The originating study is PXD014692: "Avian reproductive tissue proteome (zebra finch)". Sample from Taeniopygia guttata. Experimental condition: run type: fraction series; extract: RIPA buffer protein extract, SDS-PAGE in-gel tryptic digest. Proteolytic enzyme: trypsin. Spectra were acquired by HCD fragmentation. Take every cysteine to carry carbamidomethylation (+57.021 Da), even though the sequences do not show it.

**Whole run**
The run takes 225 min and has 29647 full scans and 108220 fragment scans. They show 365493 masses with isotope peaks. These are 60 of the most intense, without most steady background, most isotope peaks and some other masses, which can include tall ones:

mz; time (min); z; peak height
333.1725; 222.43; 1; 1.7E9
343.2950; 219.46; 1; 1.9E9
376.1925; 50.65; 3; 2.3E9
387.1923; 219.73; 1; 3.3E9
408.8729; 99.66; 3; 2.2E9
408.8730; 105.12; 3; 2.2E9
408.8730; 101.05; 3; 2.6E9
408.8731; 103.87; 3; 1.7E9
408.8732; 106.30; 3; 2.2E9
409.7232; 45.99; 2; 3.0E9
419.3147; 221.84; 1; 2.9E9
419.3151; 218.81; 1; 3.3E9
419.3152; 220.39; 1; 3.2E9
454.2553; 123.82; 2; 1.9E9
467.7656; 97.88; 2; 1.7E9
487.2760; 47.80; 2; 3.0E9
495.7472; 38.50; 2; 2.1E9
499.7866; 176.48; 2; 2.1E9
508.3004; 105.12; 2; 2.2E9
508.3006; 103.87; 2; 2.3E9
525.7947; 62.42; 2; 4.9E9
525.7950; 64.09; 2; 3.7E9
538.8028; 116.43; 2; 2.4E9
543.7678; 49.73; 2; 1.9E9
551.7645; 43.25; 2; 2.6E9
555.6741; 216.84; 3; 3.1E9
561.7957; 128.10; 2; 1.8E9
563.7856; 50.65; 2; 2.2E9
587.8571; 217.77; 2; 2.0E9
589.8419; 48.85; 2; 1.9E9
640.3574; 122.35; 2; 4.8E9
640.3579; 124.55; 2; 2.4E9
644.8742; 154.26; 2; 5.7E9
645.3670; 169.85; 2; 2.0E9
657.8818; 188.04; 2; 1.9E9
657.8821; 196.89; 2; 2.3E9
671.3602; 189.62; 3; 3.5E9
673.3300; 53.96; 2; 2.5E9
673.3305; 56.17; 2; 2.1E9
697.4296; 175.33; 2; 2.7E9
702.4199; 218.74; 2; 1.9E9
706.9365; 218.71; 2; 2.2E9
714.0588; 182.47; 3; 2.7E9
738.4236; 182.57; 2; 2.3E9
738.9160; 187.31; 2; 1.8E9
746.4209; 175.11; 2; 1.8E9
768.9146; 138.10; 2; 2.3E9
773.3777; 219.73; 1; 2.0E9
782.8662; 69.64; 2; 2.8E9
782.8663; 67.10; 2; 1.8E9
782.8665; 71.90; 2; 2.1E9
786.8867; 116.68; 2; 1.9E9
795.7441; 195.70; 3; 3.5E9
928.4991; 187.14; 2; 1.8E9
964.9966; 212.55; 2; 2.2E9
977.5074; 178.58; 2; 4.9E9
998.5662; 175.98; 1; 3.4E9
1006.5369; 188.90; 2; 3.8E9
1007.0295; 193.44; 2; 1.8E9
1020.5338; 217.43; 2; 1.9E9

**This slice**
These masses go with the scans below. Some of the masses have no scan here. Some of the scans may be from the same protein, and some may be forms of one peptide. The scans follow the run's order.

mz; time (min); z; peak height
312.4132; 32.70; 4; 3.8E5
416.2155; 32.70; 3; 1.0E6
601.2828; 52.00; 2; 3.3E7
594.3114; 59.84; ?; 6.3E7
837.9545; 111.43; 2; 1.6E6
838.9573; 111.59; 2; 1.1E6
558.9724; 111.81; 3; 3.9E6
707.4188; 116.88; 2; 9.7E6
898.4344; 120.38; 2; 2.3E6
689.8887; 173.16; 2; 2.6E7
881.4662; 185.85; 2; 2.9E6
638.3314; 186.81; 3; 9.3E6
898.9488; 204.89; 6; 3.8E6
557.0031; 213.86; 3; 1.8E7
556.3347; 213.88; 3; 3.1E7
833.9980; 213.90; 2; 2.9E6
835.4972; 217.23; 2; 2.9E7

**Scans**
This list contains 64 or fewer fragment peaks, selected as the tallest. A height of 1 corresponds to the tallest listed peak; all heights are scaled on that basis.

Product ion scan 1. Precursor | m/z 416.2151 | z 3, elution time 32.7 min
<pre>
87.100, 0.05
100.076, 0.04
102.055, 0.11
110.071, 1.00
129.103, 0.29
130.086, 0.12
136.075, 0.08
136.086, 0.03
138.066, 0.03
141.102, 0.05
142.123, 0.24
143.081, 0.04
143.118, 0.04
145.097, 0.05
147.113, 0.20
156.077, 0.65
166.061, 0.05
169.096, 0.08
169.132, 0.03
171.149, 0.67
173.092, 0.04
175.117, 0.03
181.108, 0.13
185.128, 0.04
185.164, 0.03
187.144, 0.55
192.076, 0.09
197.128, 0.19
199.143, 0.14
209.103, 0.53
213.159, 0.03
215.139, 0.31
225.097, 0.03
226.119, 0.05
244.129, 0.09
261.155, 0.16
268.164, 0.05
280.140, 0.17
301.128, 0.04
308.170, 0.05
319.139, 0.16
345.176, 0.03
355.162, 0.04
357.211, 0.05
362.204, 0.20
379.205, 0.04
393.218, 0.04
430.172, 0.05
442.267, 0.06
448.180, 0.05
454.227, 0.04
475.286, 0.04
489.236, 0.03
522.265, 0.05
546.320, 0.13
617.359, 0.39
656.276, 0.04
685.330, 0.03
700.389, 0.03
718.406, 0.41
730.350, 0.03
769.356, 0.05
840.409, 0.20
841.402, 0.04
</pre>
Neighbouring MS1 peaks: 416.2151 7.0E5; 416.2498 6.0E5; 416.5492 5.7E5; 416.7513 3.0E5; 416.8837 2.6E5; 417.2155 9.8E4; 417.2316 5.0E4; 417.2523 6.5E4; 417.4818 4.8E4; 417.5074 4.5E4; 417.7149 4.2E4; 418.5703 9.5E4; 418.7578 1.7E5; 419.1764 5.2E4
Putative IDs:
#1 VVAHALAHEYH - 99%
Protein: Hemoglobin subunit beta (B5FX70) (or a close relative)
Assignments: 110.071 imm H; 171.149 a2; 156.077 y1; 840.409 y7; 280.140 int(AHA); 319.139 y2; 199.143 b2; 102.055 imm E; 136.075 imm Y; 769.356 y6; 448.180 y3; 308.170 int(VAH); 430.172 y3-H2O; 656.276 y5; 301.128 y2-H2O; 379.205 int(VAHA); 138.066 y1-H2O; 489.236 y8 2+

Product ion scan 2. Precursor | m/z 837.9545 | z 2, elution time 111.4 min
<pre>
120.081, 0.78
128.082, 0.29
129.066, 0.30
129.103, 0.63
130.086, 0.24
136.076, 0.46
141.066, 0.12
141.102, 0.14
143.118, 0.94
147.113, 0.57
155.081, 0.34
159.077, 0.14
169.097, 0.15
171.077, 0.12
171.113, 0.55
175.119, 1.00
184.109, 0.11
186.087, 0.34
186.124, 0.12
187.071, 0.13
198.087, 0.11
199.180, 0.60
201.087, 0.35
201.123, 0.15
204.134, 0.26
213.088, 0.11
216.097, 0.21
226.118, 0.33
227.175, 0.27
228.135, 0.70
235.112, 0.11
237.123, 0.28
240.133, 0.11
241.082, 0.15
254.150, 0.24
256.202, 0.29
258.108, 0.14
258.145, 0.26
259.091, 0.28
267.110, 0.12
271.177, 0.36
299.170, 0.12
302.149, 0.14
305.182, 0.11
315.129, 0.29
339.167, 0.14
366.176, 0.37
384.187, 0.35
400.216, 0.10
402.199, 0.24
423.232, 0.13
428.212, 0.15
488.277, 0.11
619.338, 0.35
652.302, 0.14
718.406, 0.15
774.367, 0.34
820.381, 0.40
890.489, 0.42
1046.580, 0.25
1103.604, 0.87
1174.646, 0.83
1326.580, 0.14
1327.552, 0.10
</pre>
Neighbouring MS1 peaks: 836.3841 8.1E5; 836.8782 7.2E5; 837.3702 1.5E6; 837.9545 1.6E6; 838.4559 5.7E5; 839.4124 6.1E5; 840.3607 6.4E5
Putative IDs:
#1 GSVSAVAGGVTAVGSAVASK - 90%
Protein: Transmembrane protein 263 (TMEM263, A0A674HCW8)
Assignments: 1103.604 y13; 1174.646 y14; 228.135 int(VAG); 129.103 y1-H2O; 147.113 y1; 890.489 y10; 384.187 b5-H2O; 619.338 y7; 186.087 int(AGG); 226.118 b3-H2O; 258.145 int(VSA); 1046.580 y12; 402.199 b5; 130.086 y1-NH3; 216.097 int(GSA); 718.406 y8; 299.170 int(AVAG); 198.087 int(GSA-H2O); 240.133 int(VSA-H2O); 305.182 y3

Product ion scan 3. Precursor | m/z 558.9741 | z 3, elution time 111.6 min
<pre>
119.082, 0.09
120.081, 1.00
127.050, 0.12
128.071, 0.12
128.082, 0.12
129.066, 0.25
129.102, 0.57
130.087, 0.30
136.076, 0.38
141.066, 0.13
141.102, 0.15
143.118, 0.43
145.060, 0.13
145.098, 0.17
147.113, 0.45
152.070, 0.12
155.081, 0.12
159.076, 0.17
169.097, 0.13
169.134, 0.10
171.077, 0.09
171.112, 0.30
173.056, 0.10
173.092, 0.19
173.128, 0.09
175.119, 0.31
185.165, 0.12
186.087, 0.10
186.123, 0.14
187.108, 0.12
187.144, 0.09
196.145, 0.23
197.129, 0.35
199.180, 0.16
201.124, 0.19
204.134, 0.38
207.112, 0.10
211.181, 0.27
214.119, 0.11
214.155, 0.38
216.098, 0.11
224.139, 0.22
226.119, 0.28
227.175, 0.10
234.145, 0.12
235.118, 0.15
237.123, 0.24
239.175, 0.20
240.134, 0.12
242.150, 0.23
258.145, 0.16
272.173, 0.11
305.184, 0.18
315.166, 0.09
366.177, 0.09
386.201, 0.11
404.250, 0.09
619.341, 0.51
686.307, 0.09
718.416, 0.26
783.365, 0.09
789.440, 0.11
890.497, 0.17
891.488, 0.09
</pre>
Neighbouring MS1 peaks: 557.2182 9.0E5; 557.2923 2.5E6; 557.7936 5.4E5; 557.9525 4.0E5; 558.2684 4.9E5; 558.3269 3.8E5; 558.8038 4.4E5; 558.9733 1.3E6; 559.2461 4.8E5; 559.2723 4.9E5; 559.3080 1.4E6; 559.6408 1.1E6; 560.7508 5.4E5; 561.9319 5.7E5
The same neutral mass as scan 2, in a different charge state and at about the same time. Shared peaks include scan 2's y1, y3, y7, y8 and y10.
Putative IDs:
#1 GSVSAVAGGVTAVGSAVASK - 90%
Protein: Transmembrane protein 263 (TMEM263, A0A674HCW8)
Assignments: 129.102 y1-H2O; 619.341 y7; 147.113 y1; 130.087 y1-NH3; 226.119 b3-H2O; 718.416 y8; 242.150 int(AVA); 305.184 y3; 890.497 y10; 258.145 int(VSA); 145.060 b2; 234.145 y2; 127.050 b2-H2O; 240.134 int(VSA-H2O); 789.440 y9; 214.119 int(GGV); 216.098 int(GSA); 186.087 int(AGG); 315.166 int(GGVT); 404.250 y4

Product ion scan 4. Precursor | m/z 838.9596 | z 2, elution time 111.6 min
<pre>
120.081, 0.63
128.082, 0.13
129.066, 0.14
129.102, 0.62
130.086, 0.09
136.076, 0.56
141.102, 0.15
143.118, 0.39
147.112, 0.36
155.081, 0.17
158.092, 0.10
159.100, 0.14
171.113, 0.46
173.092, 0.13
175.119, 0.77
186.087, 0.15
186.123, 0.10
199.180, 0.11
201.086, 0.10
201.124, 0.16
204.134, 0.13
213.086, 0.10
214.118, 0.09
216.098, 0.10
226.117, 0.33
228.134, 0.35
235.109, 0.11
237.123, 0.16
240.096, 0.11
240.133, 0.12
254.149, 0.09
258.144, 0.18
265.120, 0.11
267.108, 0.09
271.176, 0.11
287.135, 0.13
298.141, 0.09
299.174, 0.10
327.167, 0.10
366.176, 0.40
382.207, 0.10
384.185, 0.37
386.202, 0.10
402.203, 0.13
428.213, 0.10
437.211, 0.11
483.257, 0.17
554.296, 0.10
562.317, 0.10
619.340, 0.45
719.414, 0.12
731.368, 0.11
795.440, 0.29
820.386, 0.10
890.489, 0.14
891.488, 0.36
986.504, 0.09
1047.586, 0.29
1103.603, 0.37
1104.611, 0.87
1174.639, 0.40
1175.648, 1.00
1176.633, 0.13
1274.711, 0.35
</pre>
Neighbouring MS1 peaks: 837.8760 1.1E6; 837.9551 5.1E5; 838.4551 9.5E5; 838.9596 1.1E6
Putative IDs:
#1 GSVSAVAGGVTAVGSAVASK picked at isotope +2 - 90%
Protein: Transmembrane protein 263 (TMEM263, A0A674HCW8)
Assignments: 1175.648 y14 iso1; 1104.611 y13 iso1; 129.102 y1-H2O; 619.340 y7; 1174.639 y14; 384.185 b5-H2O; 1103.603 y13; 891.488 y10 iso1; 147.112 y1; 228.134 int(VAG); 226.117 b3-H2O; 258.144 int(VSA); 483.257 b6-H2O; 186.087 int(AGG); 890.489 y10; 240.133 int(VSA-H2O); 554.296 b7-H2O; 562.317 y6; 216.098 int(GSA); 130.086 y1-NH3; 214.118 int(GGV)

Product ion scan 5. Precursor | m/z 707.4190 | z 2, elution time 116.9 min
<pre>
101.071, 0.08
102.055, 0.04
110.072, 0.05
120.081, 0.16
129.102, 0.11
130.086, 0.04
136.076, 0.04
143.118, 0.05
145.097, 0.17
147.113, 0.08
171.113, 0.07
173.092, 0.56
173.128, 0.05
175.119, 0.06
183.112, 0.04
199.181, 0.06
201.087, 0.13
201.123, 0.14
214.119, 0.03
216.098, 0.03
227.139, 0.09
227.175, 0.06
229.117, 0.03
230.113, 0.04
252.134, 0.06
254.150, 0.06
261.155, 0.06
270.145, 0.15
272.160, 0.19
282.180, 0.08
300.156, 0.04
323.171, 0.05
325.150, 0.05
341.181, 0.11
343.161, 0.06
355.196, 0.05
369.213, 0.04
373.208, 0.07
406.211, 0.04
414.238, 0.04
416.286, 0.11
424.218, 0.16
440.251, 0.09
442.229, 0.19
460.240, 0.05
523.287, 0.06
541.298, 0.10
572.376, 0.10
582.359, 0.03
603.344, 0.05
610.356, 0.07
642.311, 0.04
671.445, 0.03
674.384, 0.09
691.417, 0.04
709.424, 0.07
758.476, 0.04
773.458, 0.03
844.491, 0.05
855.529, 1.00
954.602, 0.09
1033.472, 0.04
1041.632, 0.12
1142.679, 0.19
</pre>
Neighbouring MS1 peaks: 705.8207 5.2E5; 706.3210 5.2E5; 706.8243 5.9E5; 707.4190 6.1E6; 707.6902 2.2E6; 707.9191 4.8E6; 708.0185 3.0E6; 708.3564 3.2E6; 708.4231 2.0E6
Putative IDs:
#1 TAVTSVPSVGVGLVK - 99%
Protein: Transmembrane protein 263 (TMEM263, A0A674HCW8)
Assignments: 855.529 y9; 173.092 b2; 272.160 b3; 442.229 b5-H2O; 1142.679 y12; 145.097 a2; 201.123 int(VT); 1041.632 y11; 341.181 int(PSVG); 416.286 y4; 129.102 y1-H2O; 572.376 y6; 541.298 b6-H2O; 954.602 y10; 440.251 int(PSVGV); 147.113 y1; 373.208 b4; 171.113 int(AV); 254.150 b3-H2O; 355.196 b4-H2O; 173.128 int(VT-CO); 460.240 b5; 143.118 int(AV-CO); 183.112 int(VT-H2O); 758.476 y8; 130.086 y1-NH3; 671.445 y7; 214.119 int(GVG)
Probably mixed in: AEVENVDFSQSAAVATQINK, 3+, precursor 707.69. Ions: 201.087 b2; 261.155 y2; 300.156 b3; 603.344 y5; 642.311 b6; 674.384 y6; 844.491 y8

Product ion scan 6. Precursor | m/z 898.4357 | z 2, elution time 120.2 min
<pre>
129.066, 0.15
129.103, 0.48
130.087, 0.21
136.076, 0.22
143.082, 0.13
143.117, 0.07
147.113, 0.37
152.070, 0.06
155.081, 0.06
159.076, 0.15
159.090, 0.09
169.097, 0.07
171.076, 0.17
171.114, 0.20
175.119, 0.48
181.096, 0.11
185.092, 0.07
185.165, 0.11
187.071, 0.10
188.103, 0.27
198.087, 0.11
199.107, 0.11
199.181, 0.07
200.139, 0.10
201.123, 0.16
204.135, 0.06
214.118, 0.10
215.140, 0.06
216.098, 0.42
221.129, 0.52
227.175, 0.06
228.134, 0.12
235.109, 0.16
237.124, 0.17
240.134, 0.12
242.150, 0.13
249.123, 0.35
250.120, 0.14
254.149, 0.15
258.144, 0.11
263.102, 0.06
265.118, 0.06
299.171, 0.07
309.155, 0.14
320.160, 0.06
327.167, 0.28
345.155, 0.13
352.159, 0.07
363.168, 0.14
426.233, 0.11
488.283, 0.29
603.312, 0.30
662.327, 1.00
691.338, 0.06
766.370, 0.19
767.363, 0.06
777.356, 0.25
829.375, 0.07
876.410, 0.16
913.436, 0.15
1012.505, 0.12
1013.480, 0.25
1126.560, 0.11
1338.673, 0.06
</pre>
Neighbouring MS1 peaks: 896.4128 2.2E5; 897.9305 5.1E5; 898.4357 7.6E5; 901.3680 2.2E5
Putative IDs:
#1 LHCEKLHVDPENFR picked at isotope +2 - 60%
#2 something else - 40%
Protein: Hemoglobin subunit beta (B5FX70) (or a close relative), if the peptide is right
Assignments: 662.327 y5; 175.119 y1; 777.356 y6; 1013.480 y8; 876.410 y7; 1126.560 y9; 352.159 int(HVD)

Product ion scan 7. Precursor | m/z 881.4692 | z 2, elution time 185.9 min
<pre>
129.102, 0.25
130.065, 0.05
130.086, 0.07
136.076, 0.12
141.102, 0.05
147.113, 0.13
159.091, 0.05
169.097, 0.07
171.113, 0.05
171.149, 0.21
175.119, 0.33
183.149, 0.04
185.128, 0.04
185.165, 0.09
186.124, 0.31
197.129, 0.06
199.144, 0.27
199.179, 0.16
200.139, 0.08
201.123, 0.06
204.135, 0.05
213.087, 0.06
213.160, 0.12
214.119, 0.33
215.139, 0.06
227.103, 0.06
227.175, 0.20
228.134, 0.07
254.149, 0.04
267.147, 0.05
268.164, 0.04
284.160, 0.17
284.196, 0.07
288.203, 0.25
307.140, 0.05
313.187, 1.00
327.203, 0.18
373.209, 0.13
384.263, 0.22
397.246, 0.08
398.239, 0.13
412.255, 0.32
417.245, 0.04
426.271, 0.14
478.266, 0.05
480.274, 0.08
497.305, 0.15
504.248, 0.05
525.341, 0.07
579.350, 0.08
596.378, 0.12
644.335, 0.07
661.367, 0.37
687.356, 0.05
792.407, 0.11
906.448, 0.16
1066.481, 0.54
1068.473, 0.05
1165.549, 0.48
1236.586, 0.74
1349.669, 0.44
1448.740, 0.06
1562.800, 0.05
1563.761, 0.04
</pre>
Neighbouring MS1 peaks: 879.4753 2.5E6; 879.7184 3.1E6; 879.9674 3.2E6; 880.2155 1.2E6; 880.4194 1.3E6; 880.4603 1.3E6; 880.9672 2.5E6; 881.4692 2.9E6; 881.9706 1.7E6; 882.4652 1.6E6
Putative IDs:
#1 VVNVLAVCNMPFEIR picked at isotope +1 - 99%
Protein: TATA box-binding protein-like 1 (TBPL1, H0ZMS5)
Assignments: 313.187 b3; 1236.586 y10; 1066.481 y8; 1165.549 y9; 1349.669 y11; 661.367 y5; 214.119 int(VN); 175.119 y1; 412.255 b4; 186.124 int(VN-CO); 199.144 b2; 288.203 y2; 384.263 a4; 171.149 a2; 327.203 int(NVL); 906.448 y7; 426.271 int(VNVL); 398.239 int(NVLA); 596.378 b6; 213.160 int(VL); 792.407 y6; 185.165 int(VL-CO); 579.350 b6-NH3; 284.196 int(VLA); 525.341 b5; 644.335 y5-NH3; 1448.740 y12; 171.113 int(AV); 185.128 int(LA); 417.245 y3

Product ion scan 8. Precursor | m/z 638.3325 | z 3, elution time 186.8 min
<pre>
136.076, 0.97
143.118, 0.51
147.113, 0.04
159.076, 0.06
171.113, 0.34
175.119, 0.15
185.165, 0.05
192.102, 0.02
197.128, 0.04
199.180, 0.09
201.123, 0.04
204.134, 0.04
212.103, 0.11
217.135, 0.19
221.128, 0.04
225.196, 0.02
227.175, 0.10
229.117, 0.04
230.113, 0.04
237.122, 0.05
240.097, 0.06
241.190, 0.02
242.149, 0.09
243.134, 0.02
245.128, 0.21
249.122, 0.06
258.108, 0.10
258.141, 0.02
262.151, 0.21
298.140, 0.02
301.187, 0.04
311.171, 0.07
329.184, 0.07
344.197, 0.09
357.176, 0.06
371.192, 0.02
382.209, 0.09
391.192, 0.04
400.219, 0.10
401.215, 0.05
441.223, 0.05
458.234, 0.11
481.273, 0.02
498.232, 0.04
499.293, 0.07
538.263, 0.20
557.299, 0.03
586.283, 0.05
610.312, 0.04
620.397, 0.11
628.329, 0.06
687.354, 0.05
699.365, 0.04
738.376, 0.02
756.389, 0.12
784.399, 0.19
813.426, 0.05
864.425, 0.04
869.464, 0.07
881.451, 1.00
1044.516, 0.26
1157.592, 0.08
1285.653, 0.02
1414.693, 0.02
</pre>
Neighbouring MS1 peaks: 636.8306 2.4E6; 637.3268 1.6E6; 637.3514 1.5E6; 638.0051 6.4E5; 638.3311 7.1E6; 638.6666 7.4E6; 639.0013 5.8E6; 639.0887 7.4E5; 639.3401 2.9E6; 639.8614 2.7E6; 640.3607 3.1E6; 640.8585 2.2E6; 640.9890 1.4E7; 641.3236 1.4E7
Putative IDs:
#1 AVASAVEQIYPFVFESR - 99%
Protein: TATA box-binding protein-like 1 (TBPL1, H0ZMS5)
Assignments: 881.451 y7; 136.076 imm Y; 143.118 a2; 171.113 b2; 1044.516 y8; 245.128 y2-NH3; 262.151 y2; 538.263 y4; 784.399 y6; 175.119 y1; 756.389 b8; 212.103 int(ASA-H2O); 400.219 b5; 258.108 int(EQ); 382.209 b5-H2O; 344.197 int(PFV); 242.149 b3; 1157.592 y9; 499.293 b6; 329.184 b4; 869.464 b9; 311.171 b4-H2O; 357.176 int(VEQ); 159.076 int(AS); 628.329 b7; 240.097 int(EQ-H2O); 441.223 y7 2+; 864.425 y7-NH3; 230.113 int(ASA); 391.192 y3; 301.187 a4; 201.123 int(VE-CO); 229.117 int(VE); 610.312 b7-H2O; 1285.653 y10; 1414.693 y11; 481.273 b6-H2O; 371.192 int(EQI); 738.376 b8-H2O

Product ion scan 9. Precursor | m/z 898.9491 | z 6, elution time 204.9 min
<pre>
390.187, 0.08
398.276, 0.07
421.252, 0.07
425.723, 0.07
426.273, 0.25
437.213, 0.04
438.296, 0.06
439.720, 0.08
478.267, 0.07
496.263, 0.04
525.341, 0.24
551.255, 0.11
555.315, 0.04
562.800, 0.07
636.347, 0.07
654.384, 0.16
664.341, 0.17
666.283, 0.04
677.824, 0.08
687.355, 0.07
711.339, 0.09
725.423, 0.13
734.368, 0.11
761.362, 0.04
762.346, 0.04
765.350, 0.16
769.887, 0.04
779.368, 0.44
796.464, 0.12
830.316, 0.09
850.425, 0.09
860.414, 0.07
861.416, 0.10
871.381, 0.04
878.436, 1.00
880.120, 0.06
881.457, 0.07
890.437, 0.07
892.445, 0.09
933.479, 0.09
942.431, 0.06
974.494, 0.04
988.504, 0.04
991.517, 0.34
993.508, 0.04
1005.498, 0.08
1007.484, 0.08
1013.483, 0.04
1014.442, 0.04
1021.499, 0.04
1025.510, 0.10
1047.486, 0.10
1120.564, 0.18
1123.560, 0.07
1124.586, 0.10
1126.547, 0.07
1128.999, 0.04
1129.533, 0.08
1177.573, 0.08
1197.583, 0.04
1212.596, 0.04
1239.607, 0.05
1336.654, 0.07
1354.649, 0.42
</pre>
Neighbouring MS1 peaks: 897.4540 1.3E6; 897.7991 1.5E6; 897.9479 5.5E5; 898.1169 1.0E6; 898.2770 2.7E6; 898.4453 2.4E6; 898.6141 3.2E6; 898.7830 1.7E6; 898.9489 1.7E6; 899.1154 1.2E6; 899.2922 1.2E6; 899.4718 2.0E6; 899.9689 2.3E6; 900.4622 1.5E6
Putative IDs: unknown

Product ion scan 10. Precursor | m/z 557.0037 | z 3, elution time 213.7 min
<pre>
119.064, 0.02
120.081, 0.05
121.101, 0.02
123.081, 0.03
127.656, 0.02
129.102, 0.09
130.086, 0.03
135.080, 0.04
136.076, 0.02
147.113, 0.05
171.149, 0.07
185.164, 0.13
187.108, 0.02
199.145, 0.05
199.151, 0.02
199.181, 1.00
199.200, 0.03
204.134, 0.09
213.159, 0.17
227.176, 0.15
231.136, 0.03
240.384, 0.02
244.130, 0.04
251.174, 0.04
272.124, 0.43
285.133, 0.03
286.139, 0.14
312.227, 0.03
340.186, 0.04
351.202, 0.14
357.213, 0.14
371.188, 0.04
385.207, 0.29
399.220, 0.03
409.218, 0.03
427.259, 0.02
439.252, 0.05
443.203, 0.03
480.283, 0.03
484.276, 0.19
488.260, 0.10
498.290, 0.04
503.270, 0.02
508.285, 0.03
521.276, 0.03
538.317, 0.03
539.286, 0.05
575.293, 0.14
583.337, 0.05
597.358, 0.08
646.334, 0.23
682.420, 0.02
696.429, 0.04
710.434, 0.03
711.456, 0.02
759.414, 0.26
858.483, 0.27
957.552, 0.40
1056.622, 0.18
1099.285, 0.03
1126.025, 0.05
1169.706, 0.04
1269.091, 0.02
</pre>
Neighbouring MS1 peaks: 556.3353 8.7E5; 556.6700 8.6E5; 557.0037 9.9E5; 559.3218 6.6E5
Putative IDs:
#1 LLGDVLVVVLASHFGK picked at isotope +2 - 99%
Protein: Hemoglobin subunit beta (B5FX70) (or a close relative)
Assignments: 199.181 a2; 272.124 int(GDV); 957.552 y9; 385.207 int(LGDV); 858.483 y8; 759.414 y7; 646.334 y6; 1056.622 y10; 213.159 int(VL); 227.176 b2; 351.202 y3; 286.139 int(LGD); 575.293 y5; 185.164 int(VL-CO); 488.260 y4; 129.102 y1-H2O; 204.134 y2; 171.149 int(VV-CO); 120.081 imm F; 147.113 y1; 199.145 int(VV); 498.290 b5; 1169.706 y11; 312.227 int(VLV); 399.220 b4; 480.283 b5-H2O; 710.434 b7; 130.086 y1-NH3; 409.218 int(LASH); 443.203 int(ASHF); 285.133 int(HF); 187.108 y2-NH3

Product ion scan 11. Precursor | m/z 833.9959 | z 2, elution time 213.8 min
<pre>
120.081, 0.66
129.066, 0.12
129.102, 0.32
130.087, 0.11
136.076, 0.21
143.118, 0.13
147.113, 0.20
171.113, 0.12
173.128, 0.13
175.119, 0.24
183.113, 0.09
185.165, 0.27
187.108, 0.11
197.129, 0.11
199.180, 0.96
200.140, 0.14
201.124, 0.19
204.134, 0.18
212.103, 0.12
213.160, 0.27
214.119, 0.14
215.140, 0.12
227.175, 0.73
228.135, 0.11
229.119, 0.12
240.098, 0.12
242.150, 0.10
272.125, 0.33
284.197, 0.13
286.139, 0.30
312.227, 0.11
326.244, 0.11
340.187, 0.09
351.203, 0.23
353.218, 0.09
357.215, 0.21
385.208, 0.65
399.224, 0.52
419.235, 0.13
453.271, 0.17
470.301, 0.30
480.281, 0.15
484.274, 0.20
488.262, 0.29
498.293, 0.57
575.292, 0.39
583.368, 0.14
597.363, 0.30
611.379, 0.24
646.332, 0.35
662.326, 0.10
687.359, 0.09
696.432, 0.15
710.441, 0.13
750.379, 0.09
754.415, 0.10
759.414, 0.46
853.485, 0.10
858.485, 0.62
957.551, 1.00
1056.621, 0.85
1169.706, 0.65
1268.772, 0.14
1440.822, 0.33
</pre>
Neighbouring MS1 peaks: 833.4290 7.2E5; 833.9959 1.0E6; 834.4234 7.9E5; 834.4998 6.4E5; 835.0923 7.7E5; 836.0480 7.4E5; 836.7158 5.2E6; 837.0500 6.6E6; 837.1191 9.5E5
Putative IDs:
#1 LLGDVLVVVLASHFGK - 99%
Protein: Hemoglobin subunit beta (B5FX70) (or a close relative)
Assignments: 957.551 y9; 199.180 a2; 1056.621 y10; 227.175 b2; 120.081 imm F; 1169.706 y11; 385.208 int(LGDV); 858.485 y8; 498.293 b5; 399.224 b4; 759.414 y7; 575.292 y5; 646.332 y6; 272.125 int(GDV); 1440.822 y14; 129.102 y1-H2O; 470.301 a5; 286.139 int(LGD); 488.262 y4; 185.165 int(VL-CO); 213.160 int(VL); 611.379 b6; 351.203 y3; 147.113 y1; 204.134 y2; 480.281 b5-H2O; 1268.772 y12; 284.197 b3; 710.441 b7; 143.118 int(LG-CO); 171.113 int(LG); 312.227 int(VLV); 187.108 y2-NH3; 130.087 y1-NH3

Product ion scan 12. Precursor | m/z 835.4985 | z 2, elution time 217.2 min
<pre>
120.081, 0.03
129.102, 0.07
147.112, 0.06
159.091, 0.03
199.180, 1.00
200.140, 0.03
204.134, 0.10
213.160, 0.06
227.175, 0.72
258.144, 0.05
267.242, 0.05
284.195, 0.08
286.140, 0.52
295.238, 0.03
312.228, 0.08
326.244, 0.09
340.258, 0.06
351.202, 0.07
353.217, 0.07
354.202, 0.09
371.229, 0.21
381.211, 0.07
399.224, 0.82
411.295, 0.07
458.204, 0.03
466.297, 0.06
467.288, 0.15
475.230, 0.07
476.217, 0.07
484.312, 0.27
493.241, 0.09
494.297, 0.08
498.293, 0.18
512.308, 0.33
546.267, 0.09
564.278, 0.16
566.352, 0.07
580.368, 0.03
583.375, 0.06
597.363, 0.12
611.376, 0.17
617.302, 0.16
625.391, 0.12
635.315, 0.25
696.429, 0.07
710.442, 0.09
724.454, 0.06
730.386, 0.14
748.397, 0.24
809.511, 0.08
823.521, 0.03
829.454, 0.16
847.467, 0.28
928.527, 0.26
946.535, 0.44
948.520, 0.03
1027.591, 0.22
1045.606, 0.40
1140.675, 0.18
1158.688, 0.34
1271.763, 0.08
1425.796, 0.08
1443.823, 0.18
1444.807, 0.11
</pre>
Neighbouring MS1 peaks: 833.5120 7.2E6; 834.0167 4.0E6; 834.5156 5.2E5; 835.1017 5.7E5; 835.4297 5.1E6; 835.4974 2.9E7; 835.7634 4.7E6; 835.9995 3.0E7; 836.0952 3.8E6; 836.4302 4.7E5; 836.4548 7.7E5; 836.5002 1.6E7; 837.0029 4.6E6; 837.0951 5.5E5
Putative IDs:
#1 LLGDVLVVVLASHFGK picked at isotope +3 - 99%
Protein: Hemoglobin subunit beta (B5FX70) (or a close relative)
Assignments: 199.180 a2; 399.224 b4; 227.175 b2; 286.140 int(LGD); 371.229 a4; 498.293 b5; 611.376 b6; 204.134 y2; 710.442 b7; 809.511 b8; 312.228 int(VLV); 284.195 b3; 381.211 b4-H2O; 129.102 y1-H2O; 411.295 int(VLVV); 351.202 y3; 147.112 y1; 120.081 imm F

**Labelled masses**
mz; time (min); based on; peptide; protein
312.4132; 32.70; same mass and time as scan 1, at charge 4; VVAHALAHEYH; Hemoglobin subunit beta (B5FX70) (or a close relative)
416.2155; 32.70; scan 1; VVAHALAHEYH; Hemoglobin subunit beta (B5FX70) (or a close relative)
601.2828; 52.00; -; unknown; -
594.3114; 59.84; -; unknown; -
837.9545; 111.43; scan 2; GSVSAVAGGVTAVGSAVASK; TMEM263
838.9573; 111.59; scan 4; GSVSAVAGGVTAVGSAVASK picked at isotope +2; TMEM263
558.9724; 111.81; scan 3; GSVSAVAGGVTAVGSAVASK; TMEM263
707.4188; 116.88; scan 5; TAVTSVPSVGVGLVK; TMEM263
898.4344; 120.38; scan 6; LHCEKLHVDPENFR picked at isotope +2 (uncertain); Hemoglobin subunit beta (B5FX70) (or a close relative), if the peptide is right
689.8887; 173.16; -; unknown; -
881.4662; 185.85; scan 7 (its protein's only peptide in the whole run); VVNVLAVCNMPFEIR picked at isotope +1; TBPL1 (rests on one peptide)
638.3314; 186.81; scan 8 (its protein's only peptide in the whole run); AVASAVEQIYPFVFESR; TBPL1 (rests on one peptide)
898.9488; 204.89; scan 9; unknown; -
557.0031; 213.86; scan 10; LLGDVLVVVLASHFGK picked at isotope +2; Hemoglobin subunit beta (B5FX70) (or a close relative)
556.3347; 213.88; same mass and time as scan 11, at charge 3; LLGDVLVVVLASHFGK; Hemoglobin subunit beta (B5FX70) (or a close relative)
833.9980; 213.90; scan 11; LLGDVLVVVLASHFGK; Hemoglobin subunit beta (B5FX70) (or a close relative)
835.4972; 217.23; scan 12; LLGDVLVVVLASHFGK picked at isotope +3; Hemoglobin subunit beta (B5FX70) (or a close relative)

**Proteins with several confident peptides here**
- Scans 1, 10, 11 and 12: 2 peptides of Hemoglobin subunit beta (B5FX70). These scans cover residues 106-121 and 137-147 of its 147 residues. Scan 6 may belong here too.
- Scans 2, 3, 4 and 5: 2 peptides of Transmembrane protein 263 (TMEM263, A0A674HCW8). These scans cover residues 70-104 of its 116 residues.
- Scans 7 and 8: 2 peptides of TATA box-binding protein-like 1 (TBPL1, H0ZMS5). These scans cover residues 102-116 and 166-182 of its 183 residues.